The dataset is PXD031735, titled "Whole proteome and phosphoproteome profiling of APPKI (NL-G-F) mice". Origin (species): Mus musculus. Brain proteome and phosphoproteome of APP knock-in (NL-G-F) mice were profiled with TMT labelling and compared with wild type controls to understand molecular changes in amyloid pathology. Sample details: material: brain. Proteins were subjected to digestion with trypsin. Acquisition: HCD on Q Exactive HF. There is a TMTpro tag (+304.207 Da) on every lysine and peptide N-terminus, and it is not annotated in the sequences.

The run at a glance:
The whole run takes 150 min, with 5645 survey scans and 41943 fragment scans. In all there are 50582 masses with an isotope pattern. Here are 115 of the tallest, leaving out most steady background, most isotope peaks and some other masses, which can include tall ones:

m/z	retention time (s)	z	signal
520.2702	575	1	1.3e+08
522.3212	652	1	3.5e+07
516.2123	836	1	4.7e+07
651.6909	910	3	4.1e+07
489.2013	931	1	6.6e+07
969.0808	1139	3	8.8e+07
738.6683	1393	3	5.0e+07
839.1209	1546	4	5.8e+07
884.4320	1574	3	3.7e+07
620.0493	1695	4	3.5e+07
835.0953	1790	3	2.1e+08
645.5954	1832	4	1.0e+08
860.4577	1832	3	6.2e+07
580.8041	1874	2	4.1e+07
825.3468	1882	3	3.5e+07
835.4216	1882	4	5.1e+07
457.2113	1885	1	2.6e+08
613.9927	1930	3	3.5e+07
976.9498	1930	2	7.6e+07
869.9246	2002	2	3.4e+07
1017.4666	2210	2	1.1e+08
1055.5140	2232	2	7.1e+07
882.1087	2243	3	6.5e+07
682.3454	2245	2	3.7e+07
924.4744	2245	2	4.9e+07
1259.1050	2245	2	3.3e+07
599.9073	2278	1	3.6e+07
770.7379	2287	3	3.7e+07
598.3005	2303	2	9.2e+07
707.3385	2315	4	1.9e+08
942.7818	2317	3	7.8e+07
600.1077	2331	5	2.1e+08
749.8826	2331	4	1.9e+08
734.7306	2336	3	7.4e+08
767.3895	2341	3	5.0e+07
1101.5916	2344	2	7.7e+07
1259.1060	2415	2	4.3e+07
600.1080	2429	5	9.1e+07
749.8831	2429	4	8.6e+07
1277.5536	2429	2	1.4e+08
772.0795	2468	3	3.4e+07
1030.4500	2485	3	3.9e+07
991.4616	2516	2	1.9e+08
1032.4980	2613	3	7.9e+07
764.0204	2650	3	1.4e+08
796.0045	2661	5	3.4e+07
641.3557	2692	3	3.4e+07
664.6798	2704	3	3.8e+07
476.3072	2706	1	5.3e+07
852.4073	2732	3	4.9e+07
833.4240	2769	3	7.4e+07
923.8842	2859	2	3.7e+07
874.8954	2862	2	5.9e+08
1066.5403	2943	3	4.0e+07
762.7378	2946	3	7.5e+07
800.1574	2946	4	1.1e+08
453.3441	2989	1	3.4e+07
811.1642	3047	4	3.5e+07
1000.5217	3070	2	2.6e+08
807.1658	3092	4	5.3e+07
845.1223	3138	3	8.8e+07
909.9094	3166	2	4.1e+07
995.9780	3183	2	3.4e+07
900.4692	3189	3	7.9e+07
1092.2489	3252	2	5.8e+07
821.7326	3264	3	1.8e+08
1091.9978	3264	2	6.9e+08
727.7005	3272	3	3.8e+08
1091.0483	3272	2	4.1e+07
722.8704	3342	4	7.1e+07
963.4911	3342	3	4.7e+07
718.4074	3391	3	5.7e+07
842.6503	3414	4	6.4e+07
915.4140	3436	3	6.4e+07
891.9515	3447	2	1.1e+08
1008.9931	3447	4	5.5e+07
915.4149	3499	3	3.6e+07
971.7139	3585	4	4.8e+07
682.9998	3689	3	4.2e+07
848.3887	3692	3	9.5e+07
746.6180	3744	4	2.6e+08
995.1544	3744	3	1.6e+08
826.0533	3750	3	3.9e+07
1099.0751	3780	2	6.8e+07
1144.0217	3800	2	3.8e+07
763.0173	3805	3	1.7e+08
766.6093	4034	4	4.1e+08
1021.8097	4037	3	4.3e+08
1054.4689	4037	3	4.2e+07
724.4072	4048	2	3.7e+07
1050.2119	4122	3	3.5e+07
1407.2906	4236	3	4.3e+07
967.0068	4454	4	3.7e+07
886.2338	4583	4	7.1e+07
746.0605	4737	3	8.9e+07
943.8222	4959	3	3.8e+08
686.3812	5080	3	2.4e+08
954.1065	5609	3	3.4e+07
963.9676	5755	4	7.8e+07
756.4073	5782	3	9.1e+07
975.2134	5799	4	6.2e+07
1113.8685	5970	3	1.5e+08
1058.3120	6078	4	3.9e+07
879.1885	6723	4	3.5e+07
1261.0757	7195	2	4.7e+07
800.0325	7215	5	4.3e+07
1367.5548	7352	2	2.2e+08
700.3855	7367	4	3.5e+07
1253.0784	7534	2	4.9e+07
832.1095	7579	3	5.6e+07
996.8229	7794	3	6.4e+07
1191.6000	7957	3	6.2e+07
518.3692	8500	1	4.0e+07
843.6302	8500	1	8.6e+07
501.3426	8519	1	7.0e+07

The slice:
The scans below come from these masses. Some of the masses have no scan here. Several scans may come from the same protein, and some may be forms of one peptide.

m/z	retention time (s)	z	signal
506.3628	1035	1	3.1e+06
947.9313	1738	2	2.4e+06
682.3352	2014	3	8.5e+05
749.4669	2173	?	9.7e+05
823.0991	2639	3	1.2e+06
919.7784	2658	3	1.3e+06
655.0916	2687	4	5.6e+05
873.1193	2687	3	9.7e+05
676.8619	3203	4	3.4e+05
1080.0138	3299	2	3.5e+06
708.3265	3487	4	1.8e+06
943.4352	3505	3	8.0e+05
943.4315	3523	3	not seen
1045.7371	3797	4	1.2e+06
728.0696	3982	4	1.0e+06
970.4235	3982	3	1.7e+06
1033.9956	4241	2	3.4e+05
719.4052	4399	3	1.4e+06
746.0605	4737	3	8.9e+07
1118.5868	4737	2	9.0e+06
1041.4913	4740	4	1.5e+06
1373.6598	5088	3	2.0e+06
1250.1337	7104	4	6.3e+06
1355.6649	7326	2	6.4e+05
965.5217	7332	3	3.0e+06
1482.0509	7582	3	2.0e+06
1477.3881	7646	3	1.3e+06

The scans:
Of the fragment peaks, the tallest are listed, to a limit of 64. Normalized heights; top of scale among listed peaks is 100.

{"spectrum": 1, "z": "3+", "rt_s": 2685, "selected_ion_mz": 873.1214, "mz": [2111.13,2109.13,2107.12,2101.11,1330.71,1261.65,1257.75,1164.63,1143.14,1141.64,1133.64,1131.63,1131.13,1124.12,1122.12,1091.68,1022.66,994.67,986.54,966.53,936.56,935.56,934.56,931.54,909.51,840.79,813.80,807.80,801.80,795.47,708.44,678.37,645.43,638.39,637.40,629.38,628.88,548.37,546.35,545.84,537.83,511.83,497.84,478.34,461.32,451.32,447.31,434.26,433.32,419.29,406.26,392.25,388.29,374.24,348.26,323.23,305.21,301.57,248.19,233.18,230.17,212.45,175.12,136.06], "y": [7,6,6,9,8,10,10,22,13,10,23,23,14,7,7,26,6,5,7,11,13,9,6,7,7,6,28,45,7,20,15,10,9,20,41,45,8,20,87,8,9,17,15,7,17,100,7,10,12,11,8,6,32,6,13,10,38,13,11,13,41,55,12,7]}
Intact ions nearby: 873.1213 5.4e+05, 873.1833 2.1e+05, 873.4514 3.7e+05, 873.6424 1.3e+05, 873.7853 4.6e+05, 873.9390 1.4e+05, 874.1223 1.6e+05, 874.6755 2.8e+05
Peak assignments:
y1 451.32
b4-H3PO4++ 546.35
y2 637.40
tag ion 305.21
b4-H3PO4 1091.68
y8 1164.63
y4 795.47
b1 461.32
b3++ 511.83
y3 708.44
y6 966.53
b6-H3PO4++ 678.37
y10-H3PO4 1330.71
y5 909.51
b2++ 447.31
b3 1022.66
a3 994.67
What it could be:
#1 RKES[Phospho]PS[Phospho]PTGNSAWK | 0.98
From: Capping protein inhibiting regulator of actin like (Cracdl, E9Q3M9)

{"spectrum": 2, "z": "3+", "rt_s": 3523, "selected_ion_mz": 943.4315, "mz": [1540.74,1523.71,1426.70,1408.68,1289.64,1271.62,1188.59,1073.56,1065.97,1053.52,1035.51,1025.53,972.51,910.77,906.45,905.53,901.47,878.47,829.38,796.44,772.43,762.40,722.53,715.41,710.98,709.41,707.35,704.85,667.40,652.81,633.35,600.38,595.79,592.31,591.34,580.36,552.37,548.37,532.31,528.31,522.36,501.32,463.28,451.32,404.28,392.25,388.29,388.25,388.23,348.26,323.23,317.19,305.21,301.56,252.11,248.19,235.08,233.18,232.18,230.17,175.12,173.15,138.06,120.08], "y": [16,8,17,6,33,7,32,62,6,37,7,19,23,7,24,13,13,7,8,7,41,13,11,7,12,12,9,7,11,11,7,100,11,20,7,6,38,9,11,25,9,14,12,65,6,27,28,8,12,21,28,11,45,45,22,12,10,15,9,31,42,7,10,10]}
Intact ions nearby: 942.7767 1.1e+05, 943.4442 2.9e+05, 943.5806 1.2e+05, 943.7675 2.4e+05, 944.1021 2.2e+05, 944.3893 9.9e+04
Peak assignments:
y6 600.38
y11 1073.56
tag ion 305.21
y1 175.12
y8 772.43
b8-H3PO4 1053.52
y13 1289.64
y12 1188.59
b1 392.25
b7-H3PO4 906.45
y10 972.51
int(HN) 252.11
y14 1426.70
y15 1540.74
y5 501.32
b5-H3PO4 762.40
y9 901.47
y4 388.23
b2 463.28
b3-H3PO4 532.31
b9-H3PO4++ 595.79
b10-H3PO4++ 652.81
y3 317.19
imm(F) 120.08
y15-NH3 1523.71
b13-H3PO4++ 829.38
prec-H3PO4+++ 910.77
y13-H2O 1271.62
y14-H2O++ 704.85
b4-H3PO4 633.35
y7 715.41
y14-H2O 1408.68
b18-H3PO4++ 1065.97
What it could be:
#1 SAS[Phospho]TESGFHNHTDTAEGDVLAAAR | 0.65
#2 SAST[Phospho]ESGFHNHTDTAEGDVLAAAR | 0.20
#3 SASTES[Phospho]GFHNHTDTAEGDVLAAAR | 0.10
Positional isomers that this scan does not fully resolve.
From: Amyloid-beta A4 precursor protein-binding family A member 1 (Apba1, B2RUJ5)

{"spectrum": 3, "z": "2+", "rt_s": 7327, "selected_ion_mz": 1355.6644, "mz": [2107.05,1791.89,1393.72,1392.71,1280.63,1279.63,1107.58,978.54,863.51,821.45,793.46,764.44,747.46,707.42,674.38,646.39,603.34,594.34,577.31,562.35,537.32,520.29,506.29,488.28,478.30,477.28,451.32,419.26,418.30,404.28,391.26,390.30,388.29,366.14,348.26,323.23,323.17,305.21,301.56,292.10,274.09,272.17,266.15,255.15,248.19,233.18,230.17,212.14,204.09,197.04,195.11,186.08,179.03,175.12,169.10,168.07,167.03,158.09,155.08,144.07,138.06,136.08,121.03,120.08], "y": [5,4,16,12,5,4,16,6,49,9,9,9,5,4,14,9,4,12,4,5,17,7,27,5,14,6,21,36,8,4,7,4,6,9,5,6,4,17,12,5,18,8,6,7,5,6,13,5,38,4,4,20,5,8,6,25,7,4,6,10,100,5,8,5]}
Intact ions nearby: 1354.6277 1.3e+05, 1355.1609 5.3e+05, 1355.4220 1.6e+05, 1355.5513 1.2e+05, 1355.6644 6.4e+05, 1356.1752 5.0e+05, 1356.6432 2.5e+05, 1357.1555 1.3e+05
Peak assignments:
y9 863.51
b1 419.26
b2 506.29
y5 537.32
tag ion 305.21
y11 1107.58
y14 isotope 1393.72
b4 674.38
a2 478.30
y14 1392.71
y6 594.34
y8 764.44
a4 646.39
a5 793.46
b5 821.45
y1 175.12
y2 272.17
y2-NH3 255.15
a1 391.26
y5-NH3 520.29
int(PPA) 266.15
y10 978.54
b2-H2O 488.28
imm(F) 120.08
y13 isotope 1280.63
b3 603.34
int(GPPA) 323.17
y6-NH3 577.31
y1-NH3 158.09
y13 1279.63
y7 707.42
What it could be:
#1 NSPAFLS[Phospho]TDLGDEDVGLGPPAPR via the M+1 peak | 0.55
#2 NSPAFLST[Phospho]DLGDEDVGLGPPAPR via the M+1 peak | 0.40
Positional isomers that this scan does not fully resolve.
From: SH3 and multiple ankyrin repeat domains protein 2 (Shank2, Q80Z38)

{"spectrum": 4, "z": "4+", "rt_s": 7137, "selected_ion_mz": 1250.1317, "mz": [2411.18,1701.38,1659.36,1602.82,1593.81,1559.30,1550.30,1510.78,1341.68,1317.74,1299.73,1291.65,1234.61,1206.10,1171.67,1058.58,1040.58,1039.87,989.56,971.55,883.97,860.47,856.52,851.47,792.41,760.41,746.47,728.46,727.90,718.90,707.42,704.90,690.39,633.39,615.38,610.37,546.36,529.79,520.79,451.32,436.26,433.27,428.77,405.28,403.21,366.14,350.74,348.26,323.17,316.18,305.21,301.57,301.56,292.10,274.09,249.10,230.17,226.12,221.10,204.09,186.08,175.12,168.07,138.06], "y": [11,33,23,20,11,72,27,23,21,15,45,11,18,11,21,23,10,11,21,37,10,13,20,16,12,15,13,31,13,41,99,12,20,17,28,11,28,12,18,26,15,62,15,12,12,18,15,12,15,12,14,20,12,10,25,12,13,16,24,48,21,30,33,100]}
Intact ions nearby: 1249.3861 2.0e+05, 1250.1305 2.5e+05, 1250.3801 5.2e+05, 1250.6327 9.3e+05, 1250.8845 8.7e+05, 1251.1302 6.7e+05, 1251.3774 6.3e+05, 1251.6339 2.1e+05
Peak assignments: none
What it could be: no reliable match

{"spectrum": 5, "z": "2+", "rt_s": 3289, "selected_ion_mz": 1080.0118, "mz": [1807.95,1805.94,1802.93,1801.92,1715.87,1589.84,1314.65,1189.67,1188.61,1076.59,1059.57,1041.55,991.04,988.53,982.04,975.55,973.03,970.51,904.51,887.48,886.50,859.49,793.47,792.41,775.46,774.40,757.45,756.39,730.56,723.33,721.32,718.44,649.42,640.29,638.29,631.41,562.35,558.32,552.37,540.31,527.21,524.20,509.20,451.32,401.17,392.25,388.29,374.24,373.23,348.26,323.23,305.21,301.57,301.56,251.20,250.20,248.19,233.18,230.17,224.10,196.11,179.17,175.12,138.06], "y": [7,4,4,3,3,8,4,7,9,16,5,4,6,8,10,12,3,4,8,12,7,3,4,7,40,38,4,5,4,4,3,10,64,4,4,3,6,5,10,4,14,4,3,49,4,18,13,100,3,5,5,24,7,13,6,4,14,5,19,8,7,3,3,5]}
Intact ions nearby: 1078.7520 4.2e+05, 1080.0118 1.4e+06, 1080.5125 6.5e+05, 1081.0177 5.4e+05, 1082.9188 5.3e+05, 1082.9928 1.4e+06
Peak assignments:
y3 649.42
y1 451.32
y5-H3PO4 775.46
b5-H3PO4 774.40
tag ion 305.21
y8-H3PO4 1076.59
y7-H3PO4 975.55
b6-H3PO4 887.48
y2 552.37
y4-H3PO4 718.44
b9-H3PO4 1188.61
y6-H3PO4 904.51
b7-H3PO4 988.53
y13-H3PO4 1589.84
y9-H3PO4 1189.67
b8-H3PO4 1059.57
b3-H3PO4 558.32
int(PSTD) 401.17
b3-H2O 638.29
y3-H2O 631.41
What it could be:
#1 S[Phospho]PSTDITAEGS[Phospho]PTK | 0.95
From: Potassium voltage-gated channel subfamily KQT member 5 (Kcnq5, Q9JK45)

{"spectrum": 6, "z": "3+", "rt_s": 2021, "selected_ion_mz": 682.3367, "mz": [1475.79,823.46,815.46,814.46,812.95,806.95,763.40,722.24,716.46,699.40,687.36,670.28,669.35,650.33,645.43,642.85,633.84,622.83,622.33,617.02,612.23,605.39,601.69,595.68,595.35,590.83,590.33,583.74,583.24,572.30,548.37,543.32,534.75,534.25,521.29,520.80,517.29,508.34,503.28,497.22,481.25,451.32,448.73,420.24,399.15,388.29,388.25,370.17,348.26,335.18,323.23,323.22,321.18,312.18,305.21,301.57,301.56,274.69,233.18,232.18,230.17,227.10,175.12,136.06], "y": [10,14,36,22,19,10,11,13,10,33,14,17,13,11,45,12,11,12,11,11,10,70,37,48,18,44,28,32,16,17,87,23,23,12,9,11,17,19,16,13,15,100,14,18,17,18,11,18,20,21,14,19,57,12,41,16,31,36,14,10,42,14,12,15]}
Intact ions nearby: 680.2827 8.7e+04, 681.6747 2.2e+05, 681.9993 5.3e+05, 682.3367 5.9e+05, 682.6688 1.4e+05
Peak assignments:
y1 451.32
y2 548.37
y3 645.43
tag ion 305.21
y2++ 274.69
y3++ 323.22
b1 420.24
int(PEGD) 399.15
b3-CH4SO 670.28
b2-CH4SO 503.28
y4 716.46
What it could be:
#1 DM[Oxidation]S[Phospho]PPEGDVAPPK via the M+1 peak | 0.40
#2 another sequence or form | 0.60
From: Capping protein inhibiting regulator of actin like (Cracdl, E9Q3M9), if the peptide is right

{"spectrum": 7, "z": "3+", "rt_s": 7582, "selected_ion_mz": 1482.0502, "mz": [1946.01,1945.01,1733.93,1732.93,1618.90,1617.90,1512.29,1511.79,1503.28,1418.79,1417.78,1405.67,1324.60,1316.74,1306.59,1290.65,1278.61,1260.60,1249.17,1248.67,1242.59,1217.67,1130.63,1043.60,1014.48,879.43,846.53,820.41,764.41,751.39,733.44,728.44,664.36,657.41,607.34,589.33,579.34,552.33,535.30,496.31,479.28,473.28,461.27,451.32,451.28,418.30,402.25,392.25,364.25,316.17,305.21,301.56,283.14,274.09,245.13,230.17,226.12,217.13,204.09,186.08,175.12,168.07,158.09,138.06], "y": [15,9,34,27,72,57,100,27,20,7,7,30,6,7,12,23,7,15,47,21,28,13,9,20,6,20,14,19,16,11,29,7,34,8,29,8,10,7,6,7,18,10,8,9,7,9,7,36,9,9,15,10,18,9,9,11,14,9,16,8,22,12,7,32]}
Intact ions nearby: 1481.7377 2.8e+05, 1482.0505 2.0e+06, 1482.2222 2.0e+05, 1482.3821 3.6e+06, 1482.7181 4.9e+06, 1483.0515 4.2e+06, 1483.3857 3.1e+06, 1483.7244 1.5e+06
Peak assignments:
y17 isotope 1618.90
y17 1617.90
y25++ isotope 1249.17
b1 392.25
y18 isotope 1733.93
b4 664.36
b3 607.34
y18 1732.93
y30++ 1511.79
y1 175.12
y25++ 1248.67
y11 1043.60
y30-NH3++ 1503.28
b6-H3PO4 820.41
int(PGQ) 283.14
b2 479.28
y20 isotope 1946.01
tag ion 305.21
int(PQ) 226.12
y13 1217.67
b5 751.39
a3 579.34
y5 473.28
int(PFA) 316.17
y12 1130.63
int(PF-CO) 217.13
y20 1945.01
a1 364.25
int(PF) 245.13
y7 657.41
b2-H2O 461.27
b3-H2O 589.33
y14 1316.74
y8 728.44
int(PGQLR) 552.33
y1-NH3 158.09
y4 402.25
a2 451.28
y15 isotope 1418.79
y15 1417.78
b10-H3PO4 1324.60
What it could be:
#1 SSQGSS[Phospho]M[Oxidation]EIDPQATEPGQLRPDDSLTVSSPFAAAIAGAVR | 0.95
From: SH3 and multiple ankyrin repeat domains protein 2 (Shank2, Q80Z38)

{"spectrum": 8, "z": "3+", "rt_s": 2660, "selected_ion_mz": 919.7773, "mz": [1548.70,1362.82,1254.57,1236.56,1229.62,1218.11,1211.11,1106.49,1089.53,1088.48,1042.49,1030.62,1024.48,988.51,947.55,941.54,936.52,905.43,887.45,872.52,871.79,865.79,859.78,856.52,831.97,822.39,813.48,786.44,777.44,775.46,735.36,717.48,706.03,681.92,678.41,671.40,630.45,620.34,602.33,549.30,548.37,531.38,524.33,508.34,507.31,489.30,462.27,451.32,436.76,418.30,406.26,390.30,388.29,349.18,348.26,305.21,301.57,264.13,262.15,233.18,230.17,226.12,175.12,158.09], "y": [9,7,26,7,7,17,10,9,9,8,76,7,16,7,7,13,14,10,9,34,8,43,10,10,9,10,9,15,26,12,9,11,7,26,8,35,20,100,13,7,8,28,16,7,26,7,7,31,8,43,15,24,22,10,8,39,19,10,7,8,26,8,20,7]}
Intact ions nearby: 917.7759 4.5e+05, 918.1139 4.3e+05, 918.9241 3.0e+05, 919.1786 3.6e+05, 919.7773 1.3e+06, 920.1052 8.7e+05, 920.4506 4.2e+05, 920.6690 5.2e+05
Peak assignments:
y6 620.34
y10-CH4SO 1042.49
b1 418.30
tag ion 305.21
b10-H3PO4++ 671.40
b2 531.38
y12-CH4SO 1254.57
b12-H3PO4++ 777.44
a1 390.30
b3 630.45
y1 175.12
b7++ 524.33
y6-H2O 602.33
b4 717.48
y8 822.39
y3 349.18
y9-CH4SO 905.43
y10 1106.49
y7 735.36
y10-H2O 1088.48
y1-NH3 158.09
y4 462.27
y5 549.30
y2 262.15
b7-NH3 1030.62
What it could be:
#1 ILVSSSRPQS[Phospho]PDHM[Oxidation]SDASISSR | 0.98
From: Capping protein inhibiting regulator of actin like (Cracdl, E9Q3M9)

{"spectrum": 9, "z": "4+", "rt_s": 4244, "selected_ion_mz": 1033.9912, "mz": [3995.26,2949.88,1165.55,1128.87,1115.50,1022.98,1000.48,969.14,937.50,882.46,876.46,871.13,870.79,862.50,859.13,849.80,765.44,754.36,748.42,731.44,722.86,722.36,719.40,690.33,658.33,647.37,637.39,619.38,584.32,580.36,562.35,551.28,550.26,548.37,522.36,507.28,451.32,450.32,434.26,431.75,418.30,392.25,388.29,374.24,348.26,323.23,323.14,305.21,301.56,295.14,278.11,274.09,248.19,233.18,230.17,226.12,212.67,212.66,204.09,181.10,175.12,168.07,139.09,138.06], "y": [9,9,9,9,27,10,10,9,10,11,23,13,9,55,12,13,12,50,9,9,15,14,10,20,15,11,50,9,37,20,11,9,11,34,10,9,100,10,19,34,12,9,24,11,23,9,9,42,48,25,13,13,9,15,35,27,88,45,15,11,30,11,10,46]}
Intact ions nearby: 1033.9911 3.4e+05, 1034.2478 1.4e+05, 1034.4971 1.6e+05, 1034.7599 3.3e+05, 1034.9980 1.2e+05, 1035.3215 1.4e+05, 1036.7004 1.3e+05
Peak assignments:
y1 451.32
y5 862.50
b10++ 754.36
y3 637.39
tag ion 305.21
y5++ 431.75
b9++ 690.33
y2 580.36
y4 765.44
y2-H2O 562.35
b3 719.40
y4-NH3 748.42
b7 1165.55
y3-H2O 619.38
What it could be:
#1 REESPM[Oxidation]DVDQPSPSAQDTQSIVISDGT[Phospho]PQGEK | 0.35
#2 REESPM[Oxidation]DVDQPS[Phospho]PSAQDTQSIVISDGTPQGEK | 0.20
#3 REESPM[Oxidation]DVDQPSPSAQDTQSIVIS[Phospho]DGTPQGEK | 0.15
#4 REESPM[Oxidation]DVDQPSPS[Phospho]AQDTQSIVISDGTPQGEK | 0.05
#5 another sequence or form | 0.25
Positional isomers that this scan does not fully resolve.
From: E3 ubiquitin-protein ligase HUWE1 (Huwe1, Q7TMY8), if the peptide is right

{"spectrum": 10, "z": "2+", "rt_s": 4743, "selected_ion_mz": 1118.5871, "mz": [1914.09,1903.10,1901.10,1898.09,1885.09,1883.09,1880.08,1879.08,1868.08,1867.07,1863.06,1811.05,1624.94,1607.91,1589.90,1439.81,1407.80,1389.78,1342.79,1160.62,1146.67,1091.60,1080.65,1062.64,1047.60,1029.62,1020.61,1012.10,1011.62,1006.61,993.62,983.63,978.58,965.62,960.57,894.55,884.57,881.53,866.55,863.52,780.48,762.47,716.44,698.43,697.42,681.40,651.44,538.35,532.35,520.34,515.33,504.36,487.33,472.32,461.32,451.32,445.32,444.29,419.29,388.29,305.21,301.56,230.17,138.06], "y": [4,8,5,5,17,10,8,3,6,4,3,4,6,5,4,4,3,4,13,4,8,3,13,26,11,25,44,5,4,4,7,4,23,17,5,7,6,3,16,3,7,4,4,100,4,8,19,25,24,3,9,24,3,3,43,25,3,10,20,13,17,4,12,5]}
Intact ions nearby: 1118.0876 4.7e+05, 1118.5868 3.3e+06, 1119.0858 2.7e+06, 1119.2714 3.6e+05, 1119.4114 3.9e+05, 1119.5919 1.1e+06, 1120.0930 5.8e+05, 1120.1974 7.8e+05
Peak assignments:
b4-H3PO4 698.43
b1 461.32
y2 538.35
y1 451.32
b2 532.35
a2 504.36
y6 978.58
y3 651.44
tag ion 305.21
y10-H3PO4 1342.79
y7-H3PO4 1047.60
b2-NH3 515.33
y8-H3PO4 1146.67
b7-H3PO4 993.62
b6-H3PO4 894.55
y4 780.48
y6-H2O 960.57
b8-H3PO4 1160.62
y4-H2O 762.47
y2-H2O 520.34
y5-H2O 863.52
b7 1091.60
y5 881.53
What it could be:
#1 RAPS[Phospho]PVVS[Phospho]PTELSK | 0.98
From: SH3 and multiple ankyrin repeat domains protein 2 (Shank2, Q80Z38)

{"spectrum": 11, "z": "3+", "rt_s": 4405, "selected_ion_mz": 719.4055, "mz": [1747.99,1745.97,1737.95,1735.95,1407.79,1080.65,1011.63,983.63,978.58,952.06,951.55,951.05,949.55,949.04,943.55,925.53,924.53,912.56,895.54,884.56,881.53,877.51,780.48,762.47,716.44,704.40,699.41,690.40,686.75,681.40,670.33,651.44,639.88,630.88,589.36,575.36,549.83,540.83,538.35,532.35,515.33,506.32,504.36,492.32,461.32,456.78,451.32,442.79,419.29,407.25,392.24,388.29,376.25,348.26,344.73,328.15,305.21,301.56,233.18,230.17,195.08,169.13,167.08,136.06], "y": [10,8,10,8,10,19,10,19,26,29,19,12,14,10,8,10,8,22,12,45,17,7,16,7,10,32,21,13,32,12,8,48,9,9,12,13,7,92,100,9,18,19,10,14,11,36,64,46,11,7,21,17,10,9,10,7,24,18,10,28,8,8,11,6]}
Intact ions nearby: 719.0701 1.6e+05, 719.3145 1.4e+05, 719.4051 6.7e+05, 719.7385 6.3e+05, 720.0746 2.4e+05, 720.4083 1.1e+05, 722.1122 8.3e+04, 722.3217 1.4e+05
Compared with scan 10, the neutral mass is about 79.96 Da lighter. Recurring here: that scan's b1, b2, y1, y2, y3, y4, y5 and y6. Moved by the same mass: that scan's b7 to 1011.63.
Peak assignments:
y2 538.35
b8-H3PO4++ 540.83
y1 451.32
y3 651.44
a6 884.56
b6++ 456.78
b11-H3PO4++ 704.40
prec-H3PO4+++ 686.75
y6 978.58
tag ion 305.21
b6 912.56
b4-NH3 699.41
a7 983.63
b7++ 506.32
b8-H3PO4 1080.65
b2-NH3 515.33
y5 881.53
y4 780.48
b9-H3PO4++ 589.36
b6-NH3 895.54
b1 461.32
b7 1011.63
a2 504.36
b11-H3PO4 1407.79
b4 716.44
b2 532.35
b10-H3PO4++ 639.88
int(PTE) 328.15
b5++ 407.25
y4-H2O 762.47
What it could be:
#1 RAPSPVVS[Phospho]PTELSK | 0.99
From: SH3 and multiple ankyrin repeat domains protein 2 (Shank2, Q80Z38)

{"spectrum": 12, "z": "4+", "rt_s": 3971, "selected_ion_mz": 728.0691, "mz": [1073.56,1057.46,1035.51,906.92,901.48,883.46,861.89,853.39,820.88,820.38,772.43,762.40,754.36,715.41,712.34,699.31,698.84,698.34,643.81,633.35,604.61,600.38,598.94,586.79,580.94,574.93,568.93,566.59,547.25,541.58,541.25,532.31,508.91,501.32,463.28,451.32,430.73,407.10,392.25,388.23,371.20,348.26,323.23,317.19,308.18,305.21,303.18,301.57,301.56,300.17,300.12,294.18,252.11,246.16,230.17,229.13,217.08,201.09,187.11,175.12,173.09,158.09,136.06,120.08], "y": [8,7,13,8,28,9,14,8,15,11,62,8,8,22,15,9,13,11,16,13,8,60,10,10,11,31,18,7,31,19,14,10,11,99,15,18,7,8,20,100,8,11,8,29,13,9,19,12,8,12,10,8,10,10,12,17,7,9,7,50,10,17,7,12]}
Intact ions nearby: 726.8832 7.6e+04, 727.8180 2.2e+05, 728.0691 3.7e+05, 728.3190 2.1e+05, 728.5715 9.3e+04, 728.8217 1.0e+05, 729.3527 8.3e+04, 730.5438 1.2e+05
Peak assignments:
y4 388.23
y5 501.32
y8 772.43
y6 600.38
y1 175.12
y3 317.19
y9 901.48
y7 715.41
b1 392.25
y1-NH3 158.09
y2-NH3 229.13
b2 463.28
b4-H3PO4 633.35
y3-NH3 300.17
imm(F) 120.08
b3-H3PO4 532.31
int(TA) 173.09
int(HN) 252.11
y2 246.16
tag ion 305.21
int(AE) 201.09
y9-H2O 883.46
b5-H3PO4 762.40
y4-NH3 371.20
y11 1073.56
int(TD) 217.08
What it could be:
#1 SAS[Phospho]TES[Phospho]GFHNHTDTAEGDVLAAAR via the M+1 peak | 0.55
#2 SAS[Phospho]TESGFHNHT[Phospho]DTAEGDVLAAAR via the M+1 peak | 0.20
#3 SAST[Phospho]ES[Phospho]GFHNHTDTAEGDVLAAAR via the M+1 peak | 0.15
#4 SAST[Phospho]ESGFHNHT[Phospho]DTAEGDVLAAAR via the M+1 peak | 0.05
Positional isomers that this scan does not fully resolve.
From: Amyloid-beta A4 precursor protein-binding family A member 1 (Apba1, B2RUJ5)

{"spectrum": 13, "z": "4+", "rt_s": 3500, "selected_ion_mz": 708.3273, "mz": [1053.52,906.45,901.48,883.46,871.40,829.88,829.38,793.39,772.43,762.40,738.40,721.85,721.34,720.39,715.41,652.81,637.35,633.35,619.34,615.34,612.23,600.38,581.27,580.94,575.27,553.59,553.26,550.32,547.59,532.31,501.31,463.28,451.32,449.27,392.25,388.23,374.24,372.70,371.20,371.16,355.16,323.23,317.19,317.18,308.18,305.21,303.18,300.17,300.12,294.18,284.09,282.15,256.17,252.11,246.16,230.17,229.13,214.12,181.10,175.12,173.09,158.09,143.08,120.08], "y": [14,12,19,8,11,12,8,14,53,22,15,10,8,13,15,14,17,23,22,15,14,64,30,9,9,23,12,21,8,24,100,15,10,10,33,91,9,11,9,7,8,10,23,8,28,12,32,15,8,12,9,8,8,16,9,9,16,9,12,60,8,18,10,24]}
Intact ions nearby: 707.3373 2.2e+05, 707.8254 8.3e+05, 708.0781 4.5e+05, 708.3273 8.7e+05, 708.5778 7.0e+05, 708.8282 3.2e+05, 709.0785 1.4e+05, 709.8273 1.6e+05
Peak assignments:
y5 501.31
y4 388.23
y6 600.38
y1 175.12
y8 772.43
b1 392.25
b3-H2O 532.31
imm(F) 120.08
y3 317.19
b4-H3PO4 633.35
b5-H3PO4 762.40
b3 550.32
y9 901.48
y1-NH3 158.09
y2-NH3 229.13
int(HN) 252.11
b2 463.28
y3-NH3 300.17
y7 715.41
b10-H3PO4++ 652.81
b8-H3PO4 1053.52
b13-H3PO4++ isotope 829.88
b7-H3PO4 906.45
tag ion 305.21
int(AA) 143.08
b11-H3PO4++ isotope 721.85
y2 246.16
int(AAA) 214.12
y4-NH3 371.20
int(TA) 173.09
y9-H2O 883.46
b11-H3PO4++ 721.34
b13-H3PO4++ 829.38
int(LAA) 256.17
What it could be:
#1 SAST[Phospho]ESGFHNHTDTAEGDVLAAAR via the M+2 peak | 0.75
#2 SAS[Phospho]TESGFHNHTDTAEGDVLAAAR via the M+2 peak | 0.10
#3 SASTES[Phospho]GFHNHTDTAEGDVLAAAR via the M+2 peak | 0.10
Positional isomers that this scan does not fully resolve.
From: Amyloid-beta A4 precursor protein-binding family A member 1 (Apba1, B2RUJ5)

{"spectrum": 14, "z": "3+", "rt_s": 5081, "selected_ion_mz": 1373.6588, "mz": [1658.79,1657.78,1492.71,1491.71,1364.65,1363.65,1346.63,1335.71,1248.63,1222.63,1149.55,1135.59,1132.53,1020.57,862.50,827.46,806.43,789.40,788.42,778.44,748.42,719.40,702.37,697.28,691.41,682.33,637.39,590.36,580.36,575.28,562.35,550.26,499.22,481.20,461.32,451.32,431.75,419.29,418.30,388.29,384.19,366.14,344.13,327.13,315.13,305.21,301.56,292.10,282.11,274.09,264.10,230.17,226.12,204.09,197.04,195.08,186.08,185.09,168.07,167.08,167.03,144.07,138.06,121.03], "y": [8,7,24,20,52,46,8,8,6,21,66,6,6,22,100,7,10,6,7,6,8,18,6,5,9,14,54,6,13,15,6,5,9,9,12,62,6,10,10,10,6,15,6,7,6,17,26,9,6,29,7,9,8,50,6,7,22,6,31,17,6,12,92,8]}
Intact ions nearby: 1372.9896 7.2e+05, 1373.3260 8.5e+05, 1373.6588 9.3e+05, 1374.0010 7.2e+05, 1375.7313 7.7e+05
Peak assignments:
y5 862.50
b7 1149.55
y1 451.32
y3 637.39
b9 isotope 1364.65
b9 1363.65
b10 isotope 1492.71
y7 1020.57
y9 1222.63
b10 1491.71
b3 719.40
tag ion 305.21
int(SP-H2O) 167.08
b7++ 575.28
b9++ 682.33
y2 580.36
b1 461.32
b4 806.43
a3 691.41
int(PSAQD) 499.22
y10 1335.71
b12-H3PO4 isotope 1658.79
int(QP) 226.12
y4-NH3 748.42
b9-NH3 1346.63
b4-H2O 788.42
b12-H3PO4 1657.78
b4-NH3 789.40
b8 1248.63
a4 778.44
b7-NH3 1132.53
y2-H2O 562.35
int(SP) 185.09
y8 1135.59
y5++ 431.75
int(AQD) 315.13
int(PSAQ) 384.19
b2 590.36
b3-NH3 702.37
int(PMD) 344.13
What it could be:
#1 REESPMDVDQPS[Phospho]PSAQDTQSIVISDGTPQGEK via the M+2 peak | 0.50
#2 REESPMDVDQPSPSAQDTQS[Phospho]IVISDGTPQGEK via the M+2 peak | 0.20
#3 REESPMDVDQPSPSAQDT[Phospho]QSIVISDGTPQGEK via the M+2 peak | 0.10
#4 REESPMDVDQPSPS[Phospho]AQDTQSIVISDGTPQGEK via the M+2 peak | 0.10
Positional isomers that this scan does not fully resolve.
From: E3 ubiquitin-protein ligase HUWE1 (Huwe1, Q7TMY8)

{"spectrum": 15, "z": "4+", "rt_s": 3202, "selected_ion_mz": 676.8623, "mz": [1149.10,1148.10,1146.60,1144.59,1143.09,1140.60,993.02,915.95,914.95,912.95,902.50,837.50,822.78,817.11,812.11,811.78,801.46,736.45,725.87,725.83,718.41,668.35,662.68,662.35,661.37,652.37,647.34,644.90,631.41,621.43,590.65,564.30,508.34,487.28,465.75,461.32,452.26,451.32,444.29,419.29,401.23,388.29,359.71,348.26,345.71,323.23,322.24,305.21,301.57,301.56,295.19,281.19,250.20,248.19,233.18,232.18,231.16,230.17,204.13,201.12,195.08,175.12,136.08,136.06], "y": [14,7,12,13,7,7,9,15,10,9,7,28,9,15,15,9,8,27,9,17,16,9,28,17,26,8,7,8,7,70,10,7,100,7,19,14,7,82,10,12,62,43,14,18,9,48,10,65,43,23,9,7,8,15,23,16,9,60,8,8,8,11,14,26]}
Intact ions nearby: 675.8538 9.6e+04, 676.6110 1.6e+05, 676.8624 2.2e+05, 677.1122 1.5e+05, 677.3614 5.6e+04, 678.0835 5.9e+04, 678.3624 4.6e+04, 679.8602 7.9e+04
Peak assignments:
y2 508.34
y1 451.32
y3 621.43
tag ion 305.21
b4-H3PO4++ 401.23
y11+++ 662.68
y5 837.50
y4 736.45
b5-H3PO4++ 465.75
b3 718.41
imm(Y) 136.08
b3++ 359.71
b1 461.32
b2++ 295.19
b11-H3PO4++ 993.02
b1++ 231.16
b4-H3PO4 801.46
What it could be:
#1 RQET[Phospho]ENKYETDLGK via the M+1 peak | 0.95
From: SH3 and multiple ankyrin repeat domains protein 2 (Shank2, Q80Z38)

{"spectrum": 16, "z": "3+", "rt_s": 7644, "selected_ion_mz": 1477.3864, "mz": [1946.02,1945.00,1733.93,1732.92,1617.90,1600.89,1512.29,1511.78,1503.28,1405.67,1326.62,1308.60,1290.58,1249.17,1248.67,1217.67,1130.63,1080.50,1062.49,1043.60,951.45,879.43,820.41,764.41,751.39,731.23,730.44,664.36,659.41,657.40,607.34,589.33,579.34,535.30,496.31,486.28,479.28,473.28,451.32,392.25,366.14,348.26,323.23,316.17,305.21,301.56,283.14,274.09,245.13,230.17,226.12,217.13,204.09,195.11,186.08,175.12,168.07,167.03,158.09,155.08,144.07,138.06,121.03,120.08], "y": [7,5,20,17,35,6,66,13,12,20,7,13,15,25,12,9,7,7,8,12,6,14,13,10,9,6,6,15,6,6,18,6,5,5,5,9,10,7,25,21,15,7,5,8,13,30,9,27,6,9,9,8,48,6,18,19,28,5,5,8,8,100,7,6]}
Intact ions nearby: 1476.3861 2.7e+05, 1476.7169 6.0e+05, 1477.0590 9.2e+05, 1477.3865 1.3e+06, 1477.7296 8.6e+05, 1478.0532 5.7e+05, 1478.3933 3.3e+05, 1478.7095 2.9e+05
Peak assignments:
y30++ isotope 1512.29
y17 1617.90
y25++ isotope 1249.17
b1 392.25
y18 isotope 1733.93
y1 175.12
b3 607.34
y18 1732.92
b4 664.36
b10-H3PO4 1308.60
b6-H3PO4 820.41
tag ion 305.21
y30++ 1511.78
y25++ 1248.67
y30-NH3++ 1503.28
y11 1043.60
b2 479.28
int(PGQ) 283.14
y13 1217.67
b5 751.39
int(PFA) 316.17
y5 473.28
y20 isotope 1946.02
b8-H3PO4 1080.50
y12 1130.63
imm(F) 120.08
y17-NH3 1600.89
b3-H2O 589.33
y7 657.40
b7-H3PO4 951.45
a3 579.34
y20 1945.00
y1-NH3 158.09
What it could be:
#1 SSQGSS[Phospho]MEIDPQATEPGQLRPDDSLTVSSPFAAAIAGAVR via the M+2 peak | 0.95
From: SH3 and multiple ankyrin repeat domains protein 2 (Shank2, Q80Z38)

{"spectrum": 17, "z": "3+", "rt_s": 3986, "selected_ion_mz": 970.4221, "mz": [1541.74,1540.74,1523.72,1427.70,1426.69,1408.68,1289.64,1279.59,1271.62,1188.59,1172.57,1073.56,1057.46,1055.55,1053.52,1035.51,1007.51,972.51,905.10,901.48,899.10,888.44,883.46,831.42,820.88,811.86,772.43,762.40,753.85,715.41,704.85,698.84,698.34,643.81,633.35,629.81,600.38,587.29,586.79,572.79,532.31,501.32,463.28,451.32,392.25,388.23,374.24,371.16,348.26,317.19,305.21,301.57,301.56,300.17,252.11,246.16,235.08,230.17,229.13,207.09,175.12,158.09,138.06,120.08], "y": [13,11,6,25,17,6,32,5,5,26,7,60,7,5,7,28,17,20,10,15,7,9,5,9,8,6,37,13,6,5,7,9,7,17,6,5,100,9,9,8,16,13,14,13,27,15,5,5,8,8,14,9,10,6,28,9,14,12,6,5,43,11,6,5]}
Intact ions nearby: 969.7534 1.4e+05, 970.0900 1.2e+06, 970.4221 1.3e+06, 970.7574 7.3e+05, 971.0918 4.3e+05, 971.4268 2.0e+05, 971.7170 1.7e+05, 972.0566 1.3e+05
Peak assignments:
y6 600.38
y11 1073.56
y1 175.12
y8 772.43
y13 1289.64
int(HN) 252.11
b1 392.25
y12 1188.59
y14 isotope 1427.70
y10 972.51
y14 1426.69
b3-H3PO4 532.31
y9 901.48
y4 388.23
b2 463.28
tag ion 305.21
y15 isotope 1541.74
b5-H3PO4 762.40
y5 501.32
y15 1540.74
y1-NH3 158.09
y2 246.16
y3 317.19
y14-H2O++ 704.85
y3-NH3 300.17
b4-H3PO4 633.35
y15-NH3 1523.72
y2-NH3 229.13
y14-H2O 1408.68
y13-H2O 1271.62
y7 715.41
y11-H2O 1055.55
y9-H2O 883.46
imm(F) 120.08
What it could be:
#1 SAS[Phospho]TES[Phospho]GFHNHTDTAEGDVLAAAR via the M+1 peak | 0.75
#2 SAST[Phospho]ES[Phospho]GFHNHTDTAEGDVLAAAR via the M+1 peak | 0.15
Positional isomers that this scan does not fully resolve.
From: Amyloid-beta A4 precursor protein-binding family A member 1 (Apba1, B2RUJ5)

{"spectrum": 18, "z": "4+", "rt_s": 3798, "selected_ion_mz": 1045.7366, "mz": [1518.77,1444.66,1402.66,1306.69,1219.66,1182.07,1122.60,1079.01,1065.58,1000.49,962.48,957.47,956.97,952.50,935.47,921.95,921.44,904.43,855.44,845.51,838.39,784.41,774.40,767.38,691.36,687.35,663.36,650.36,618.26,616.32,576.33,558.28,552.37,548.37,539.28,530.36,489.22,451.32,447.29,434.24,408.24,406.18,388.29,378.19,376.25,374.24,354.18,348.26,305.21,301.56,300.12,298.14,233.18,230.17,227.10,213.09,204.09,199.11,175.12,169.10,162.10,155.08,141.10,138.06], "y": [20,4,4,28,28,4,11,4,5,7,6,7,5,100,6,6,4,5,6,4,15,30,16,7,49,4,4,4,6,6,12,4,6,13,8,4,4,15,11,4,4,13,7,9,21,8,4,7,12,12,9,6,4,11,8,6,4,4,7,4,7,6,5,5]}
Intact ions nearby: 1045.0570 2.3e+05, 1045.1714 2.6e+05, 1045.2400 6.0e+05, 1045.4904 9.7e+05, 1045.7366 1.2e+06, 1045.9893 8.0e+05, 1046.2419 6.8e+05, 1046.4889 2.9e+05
Peak assignments:
y9 952.50
b4 691.36
y7 784.41
y12 1219.66
y13 1306.69
b1 376.25
y15 1518.77
b5-CH4SO 774.40
b5 838.39
int(PGGGH) 406.18
b3 576.33
tag ion 305.21
b2 447.29
y11 1122.60
int(PDS) 300.12
int(PE) 227.10
a1 348.26
b7-CH4SO 1000.49
y7-NH3 767.38
y1 175.12
int(PEA) 298.14
y8 855.44
y9-NH3 935.47
int(PD) 213.09
y20++ 962.48
int(PG) 155.08
y5 616.32
y10 1065.58
int(AP-CO) 141.10
b17-H3PO4++ 1079.01
int(PE-CO) 199.11
int(AP) 169.10
int(PAGQ) 354.18
a4 663.36
y6 687.35
What it could be:
#1 AAEDM[Oxidation]PEAEQDLERAPT[Phospho]PGGGHPDSPGLPAPAGQQQR via the M+2 peak | 0.90
From: Amyloid-beta A4 precursor protein-binding family A member 1 (Apba1, B2RUJ5)

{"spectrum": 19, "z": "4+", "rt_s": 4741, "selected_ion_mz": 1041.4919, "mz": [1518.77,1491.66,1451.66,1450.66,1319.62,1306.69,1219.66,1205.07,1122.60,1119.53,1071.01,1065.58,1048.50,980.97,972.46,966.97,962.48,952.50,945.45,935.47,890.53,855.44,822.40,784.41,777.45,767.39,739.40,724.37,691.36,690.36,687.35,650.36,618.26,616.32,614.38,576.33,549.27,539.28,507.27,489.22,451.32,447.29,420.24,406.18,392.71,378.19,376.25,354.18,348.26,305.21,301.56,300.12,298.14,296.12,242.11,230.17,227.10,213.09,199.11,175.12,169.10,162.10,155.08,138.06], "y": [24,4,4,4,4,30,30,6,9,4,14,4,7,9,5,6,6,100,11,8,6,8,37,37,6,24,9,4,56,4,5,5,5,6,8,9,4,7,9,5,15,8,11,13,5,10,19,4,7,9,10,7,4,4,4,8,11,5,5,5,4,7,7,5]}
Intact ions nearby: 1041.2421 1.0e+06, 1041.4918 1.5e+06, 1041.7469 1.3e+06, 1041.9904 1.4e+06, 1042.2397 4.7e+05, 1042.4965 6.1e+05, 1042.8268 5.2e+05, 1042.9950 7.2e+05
Peak assignments:
y9 952.50
b4 691.36
y7 784.41
b5 822.40
y13 1306.69
y12 1219.66
y15 1518.77
b1 376.25
b17-H3PO4++ 1071.01
int(PGGGH) 406.18
int(PE) 227.10
b14++ 945.45
y11 1122.60
b15++ 980.97
b3 576.33
tag ion 305.21
y9-NH3 935.47
y8 855.44
b2 447.29
b7 1048.50
a1 348.26
int(PG) 155.08
int(PDS) 300.12
y5 616.32
y20++ 962.48
b21-H3PO4++ 1205.07
y7++ 392.71
y1 175.12
int(PD) 213.09
int(PE-CO) 199.11
b15-NH3++ 972.46
y6 687.35
b11 1491.66
y10 1065.58
int(AP) 169.10
b8 1119.53
int(PEA) 298.14
int(PAGQ) 354.18
int(SPG) 242.11
What it could be:
#1 AAEDMPEAEQDLERAPT[Phospho]PGGGHPDSPGLPAPAGQQQR via the M+1 peak | 0.99
From: Amyloid-beta A4 precursor protein-binding family A member 1 (Apba1, B2RUJ5)

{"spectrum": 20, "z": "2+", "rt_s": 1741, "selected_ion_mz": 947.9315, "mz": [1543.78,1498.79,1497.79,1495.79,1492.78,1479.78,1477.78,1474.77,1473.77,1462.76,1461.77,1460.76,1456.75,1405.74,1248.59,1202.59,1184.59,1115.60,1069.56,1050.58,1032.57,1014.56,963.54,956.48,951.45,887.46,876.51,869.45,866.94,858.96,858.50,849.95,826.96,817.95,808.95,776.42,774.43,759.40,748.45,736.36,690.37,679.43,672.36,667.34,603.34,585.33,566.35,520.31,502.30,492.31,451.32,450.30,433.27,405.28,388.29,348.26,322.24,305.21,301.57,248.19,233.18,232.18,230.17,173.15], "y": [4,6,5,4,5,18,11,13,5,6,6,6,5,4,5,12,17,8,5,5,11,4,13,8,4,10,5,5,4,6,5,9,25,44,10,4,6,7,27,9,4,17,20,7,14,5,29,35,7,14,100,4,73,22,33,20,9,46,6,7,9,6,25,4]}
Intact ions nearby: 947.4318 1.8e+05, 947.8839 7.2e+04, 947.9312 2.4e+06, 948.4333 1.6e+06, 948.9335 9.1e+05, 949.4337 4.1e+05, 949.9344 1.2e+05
Peak assignments:
y1 451.32
b1 433.27
tag ion 305.21
b2 520.31
y2 566.35
y4-H3PO4 748.45
a1 405.28
y3 679.43
b3-CH4SO 603.34
a2 492.31
y6-H3PO4 963.54
b4-H3PO4 736.36
y5-H2O 956.48
b3 667.34
b2-H2O 502.30
y5-H3PO4 876.51
b6-H3PO4 951.45
What it could be:
#1 QSM[Oxidation]S[Phospho]SQS[Phospho]LDK | 0.95
From: Amyloid-beta A4 precursor protein-binding family A member 1 (Apba1, B2RUJ5)

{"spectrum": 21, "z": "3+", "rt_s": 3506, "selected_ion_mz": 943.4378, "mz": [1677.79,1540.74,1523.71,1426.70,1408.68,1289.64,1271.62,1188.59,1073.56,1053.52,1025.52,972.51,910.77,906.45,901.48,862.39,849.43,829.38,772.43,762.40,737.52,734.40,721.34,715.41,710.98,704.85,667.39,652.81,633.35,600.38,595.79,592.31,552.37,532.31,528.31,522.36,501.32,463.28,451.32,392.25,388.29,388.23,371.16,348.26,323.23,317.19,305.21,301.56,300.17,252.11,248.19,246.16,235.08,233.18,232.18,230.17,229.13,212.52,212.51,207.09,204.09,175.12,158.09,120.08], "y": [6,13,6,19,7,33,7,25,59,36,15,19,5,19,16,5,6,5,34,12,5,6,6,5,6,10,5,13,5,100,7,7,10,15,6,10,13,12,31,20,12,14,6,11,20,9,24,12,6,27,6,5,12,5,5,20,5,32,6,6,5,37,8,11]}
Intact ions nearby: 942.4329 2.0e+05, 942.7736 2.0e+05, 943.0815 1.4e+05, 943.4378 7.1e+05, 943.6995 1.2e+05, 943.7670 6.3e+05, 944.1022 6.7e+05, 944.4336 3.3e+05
Peak assignments:
y6 600.38
y11 1073.56
y1 175.12
b8-H3PO4 1053.52
y8 772.43
y13 1289.64
int(HN) 252.11
y12 1188.59
tag ion 305.21
b1 392.25
y14 1426.70
b7-H3PO4 906.45
y10 972.51
y9 901.48
b3-H3PO4 532.31
y4 388.23
y15 1540.74
b10-H3PO4++ 652.81
y5 501.32
b5-H3PO4 762.40
b2 463.28
imm(F) 120.08
y14-H2O++ 704.85
y3 317.19
y1-NH3 158.09
b9-H3PO4++ 595.79
y14-H2O 1408.68
y13-H2O 1271.62
y3-NH3 300.17
y15-NH3 1523.71
b11-H3PO4++ 721.34
y16 1677.79
b6-H3PO4 849.43
b4-H3PO4 633.35
b13-H3PO4++ 829.38
prec-H3PO4+++ 910.77
y7 715.41
y2-NH3 229.13
y2 246.16
What it could be:
#1 SAS[Phospho]TESGFHNHTDTAEGDVLAAAR | 0.75
#2 SAST[Phospho]ESGFHNHTDTAEGDVLAAAR | 0.10
#3 SASTES[Phospho]GFHNHTDTAEGDVLAAAR | 0.10
Positional isomers that this scan does not fully resolve.
From: Amyloid-beta A4 precursor protein-binding family A member 1 (Apba1, B2RUJ5)

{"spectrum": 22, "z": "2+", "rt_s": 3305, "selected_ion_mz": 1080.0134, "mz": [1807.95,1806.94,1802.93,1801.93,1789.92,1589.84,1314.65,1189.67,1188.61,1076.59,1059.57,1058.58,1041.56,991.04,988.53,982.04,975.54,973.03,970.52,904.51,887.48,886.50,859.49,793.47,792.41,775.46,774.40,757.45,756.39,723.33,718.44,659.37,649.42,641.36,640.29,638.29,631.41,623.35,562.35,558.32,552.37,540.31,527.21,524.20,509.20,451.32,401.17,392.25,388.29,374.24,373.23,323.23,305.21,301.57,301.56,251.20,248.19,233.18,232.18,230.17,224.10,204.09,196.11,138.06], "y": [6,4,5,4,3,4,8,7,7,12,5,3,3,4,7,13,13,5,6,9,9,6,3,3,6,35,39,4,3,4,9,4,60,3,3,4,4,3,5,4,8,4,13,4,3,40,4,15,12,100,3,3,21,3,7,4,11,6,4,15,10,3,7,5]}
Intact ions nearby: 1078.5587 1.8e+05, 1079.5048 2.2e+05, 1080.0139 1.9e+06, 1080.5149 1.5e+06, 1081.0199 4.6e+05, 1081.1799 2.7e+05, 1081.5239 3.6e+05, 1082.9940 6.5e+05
Same precursor as scan 5 and at about the same time. Shared peaks include scan 5's y1, y2 and y3.
Peak assignments:
y3 649.42
y1 451.32
b5-H3PO4 774.40
y5-H3PO4 775.46
tag ion 305.21
y7-H3PO4 975.54
y8-H3PO4 1076.59
y6-H3PO4 904.51
y4-H3PO4 718.44
b6-H3PO4 887.48
y2 552.37
y9-H3PO4 1189.67
b7-H3PO4 988.53
b9-H3PO4 1188.61
b8-H3PO4 1059.57
int(PSTD) 401.17
b3-H2O 638.29
y3-H2O 631.41
b4-H3PO4 659.37
y13-H3PO4 1589.84
b3-H3PO4 558.32
What it could be:
#1 S[Phospho]PSTDITAEGS[Phospho]PTK | 0.95
From: Potassium voltage-gated channel subfamily KQT member 5 (Kcnq5, Q9JK45)

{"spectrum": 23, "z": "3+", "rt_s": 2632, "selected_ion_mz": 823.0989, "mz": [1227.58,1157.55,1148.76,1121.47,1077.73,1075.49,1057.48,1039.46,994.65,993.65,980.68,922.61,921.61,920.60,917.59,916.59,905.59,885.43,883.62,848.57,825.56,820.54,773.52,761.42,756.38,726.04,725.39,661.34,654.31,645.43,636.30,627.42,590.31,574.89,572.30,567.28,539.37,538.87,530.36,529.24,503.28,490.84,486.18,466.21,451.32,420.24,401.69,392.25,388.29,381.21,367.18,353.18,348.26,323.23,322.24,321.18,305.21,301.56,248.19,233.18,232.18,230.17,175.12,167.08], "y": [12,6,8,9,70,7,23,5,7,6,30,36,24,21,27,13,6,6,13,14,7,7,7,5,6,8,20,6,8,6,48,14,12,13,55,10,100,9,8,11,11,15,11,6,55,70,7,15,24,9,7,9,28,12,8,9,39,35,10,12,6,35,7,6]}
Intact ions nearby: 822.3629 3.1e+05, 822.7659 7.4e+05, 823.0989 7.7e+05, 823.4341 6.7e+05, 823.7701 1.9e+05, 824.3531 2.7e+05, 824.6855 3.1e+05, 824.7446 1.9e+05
Peak assignments:
y4++ 539.37
b1 420.24
y4 1077.73
y1 451.32
b3-H3PO4 636.30
tag ion 305.21
y3 980.68
y3++ 490.84
a1 392.25
int(PPK) 627.42
y5++ 574.89
y2 883.62
int(PSEGD) 486.18
b2-CH4SO 503.28
b2 567.28
b8-H3PO4 1121.47
y5 1148.76
What it could be:
#1 DM[Oxidation]S[Phospho]PSEGDVAPPKK via the M+1 peak | 0.70
#2 DM[Oxidation]SPS[Phospho]EGDVAPPKK via the M+1 peak | 0.25
Positional isomers that this scan does not fully resolve.
From: Capping protein inhibiting regulator of actin like (Cracdl, E9Q3M9)

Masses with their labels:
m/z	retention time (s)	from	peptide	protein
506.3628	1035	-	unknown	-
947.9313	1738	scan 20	QSM[Oxidation]S[Phospho]SQS[Phospho]LDK	Apba1
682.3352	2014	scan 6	DM[Oxidation]S[Phospho]PPEGDVAPPK via the M+1 peak (only a guess)	Cracdl, if the peptide is right
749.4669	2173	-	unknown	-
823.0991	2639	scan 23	DM[Oxidation]S[Phospho]PSEGDVAPPKK via the M+1 peak (site uncertain)	Cracdl
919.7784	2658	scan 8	ILVSSSRPQS[Phospho]PDHM[Oxidation]SDASISSR	Cracdl
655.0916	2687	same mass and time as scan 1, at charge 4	RKES[Phospho]PS[Phospho]PTGNSAWK	Cracdl
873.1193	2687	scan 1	RKES[Phospho]PS[Phospho]PTGNSAWK	Cracdl
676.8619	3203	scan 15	RQET[Phospho]ENKYETDLGK via the M+1 peak	Shank2
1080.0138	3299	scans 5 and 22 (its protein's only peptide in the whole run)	S[Phospho]PSTDITAEGS[Phospho]PTK	Kcnq5 (rests on one peptide)
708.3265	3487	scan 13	SAST[Phospho]ESGFHNHTDTAEGDVLAAAR via the M+2 peak (site uncertain)	Apba1
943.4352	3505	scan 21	SAS[Phospho]TESGFHNHTDTAEGDVLAAAR (site uncertain)	Apba1
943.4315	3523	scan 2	SAS[Phospho]TESGFHNHTDTAEGDVLAAAR (site uncertain)	Apba1
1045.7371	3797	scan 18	AAEDM[Oxidation]PEAEQDLERAPT[Phospho]PGGGHPDSPGLPAPAGQQQR via the M+2 peak	Apba1
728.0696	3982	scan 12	SAS[Phospho]TES[Phospho]GFHNHTDTAEGDVLAAAR via the M+1 peak (site uncertain)	Apba1
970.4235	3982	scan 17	SAS[Phospho]TES[Phospho]GFHNHTDTAEGDVLAAAR via the M+1 peak (site uncertain)	Apba1
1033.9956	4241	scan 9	REESPM[Oxidation]DVDQPSPSAQDTQSIVISDGT[Phospho]PQGEK (only a guess)	Huwe1, if the peptide is right
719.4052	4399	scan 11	RAPSPVVS[Phospho]PTELSK	Shank2
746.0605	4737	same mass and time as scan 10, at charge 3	RAPS[Phospho]PVVS[Phospho]PTELSK	Shank2
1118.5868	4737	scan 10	RAPS[Phospho]PVVS[Phospho]PTELSK	Shank2
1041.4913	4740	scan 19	AAEDMPEAEQDLERAPT[Phospho]PGGGHPDSPGLPAPAGQQQR via the M+1 peak	Apba1
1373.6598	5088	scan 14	REESPMDVDQPS[Phospho]PSAQDTQSIVISDGTPQGEK via the M+2 peak (site uncertain)	Huwe1
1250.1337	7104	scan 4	unknown	-
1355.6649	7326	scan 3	NSPAFLS[Phospho]TDLGDEDVGLGPPAPR via the M+1 peak (site uncertain)	Shank2
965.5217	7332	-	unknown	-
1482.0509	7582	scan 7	SSQGSS[Phospho]M[Oxidation]EIDPQATEPGQLRPDDSLTVSSPFAAAIAGAVR	Shank2
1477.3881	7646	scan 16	SSQGSS[Phospho]MEIDPQATEPGQLRPDDSLTVSSPFAAAIAGAVR via the M+2 peak	Shank2

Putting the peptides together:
- Scans 1, 8 and 23: 3 peptides of Capping protein inhibiting regulator of actin like (Cracdl, E9Q3M9). These scans cover residues 42-55, 180-201 and 568-581 of its 1175 residues. Scan 6 may belong here too.
- Scans 2, 12, 13, 17, 18, 19, 20 and 21: 3 peptides of Amyloid-beta A4 precursor protein-binding family A member 1 (Apba1, B2RUJ5). These scans cover residues 82-105 and 283-329 of its 842 residues.
- Scans 3, 7, 10, 11, 15 and 16: 4 peptides of SH3 and multiple ankyrin repeat domains protein 2 (Shank2, Q80Z38). These scans cover residues 673-712, 723-745, 900-913 and 1331-1344 of its 1476 residues.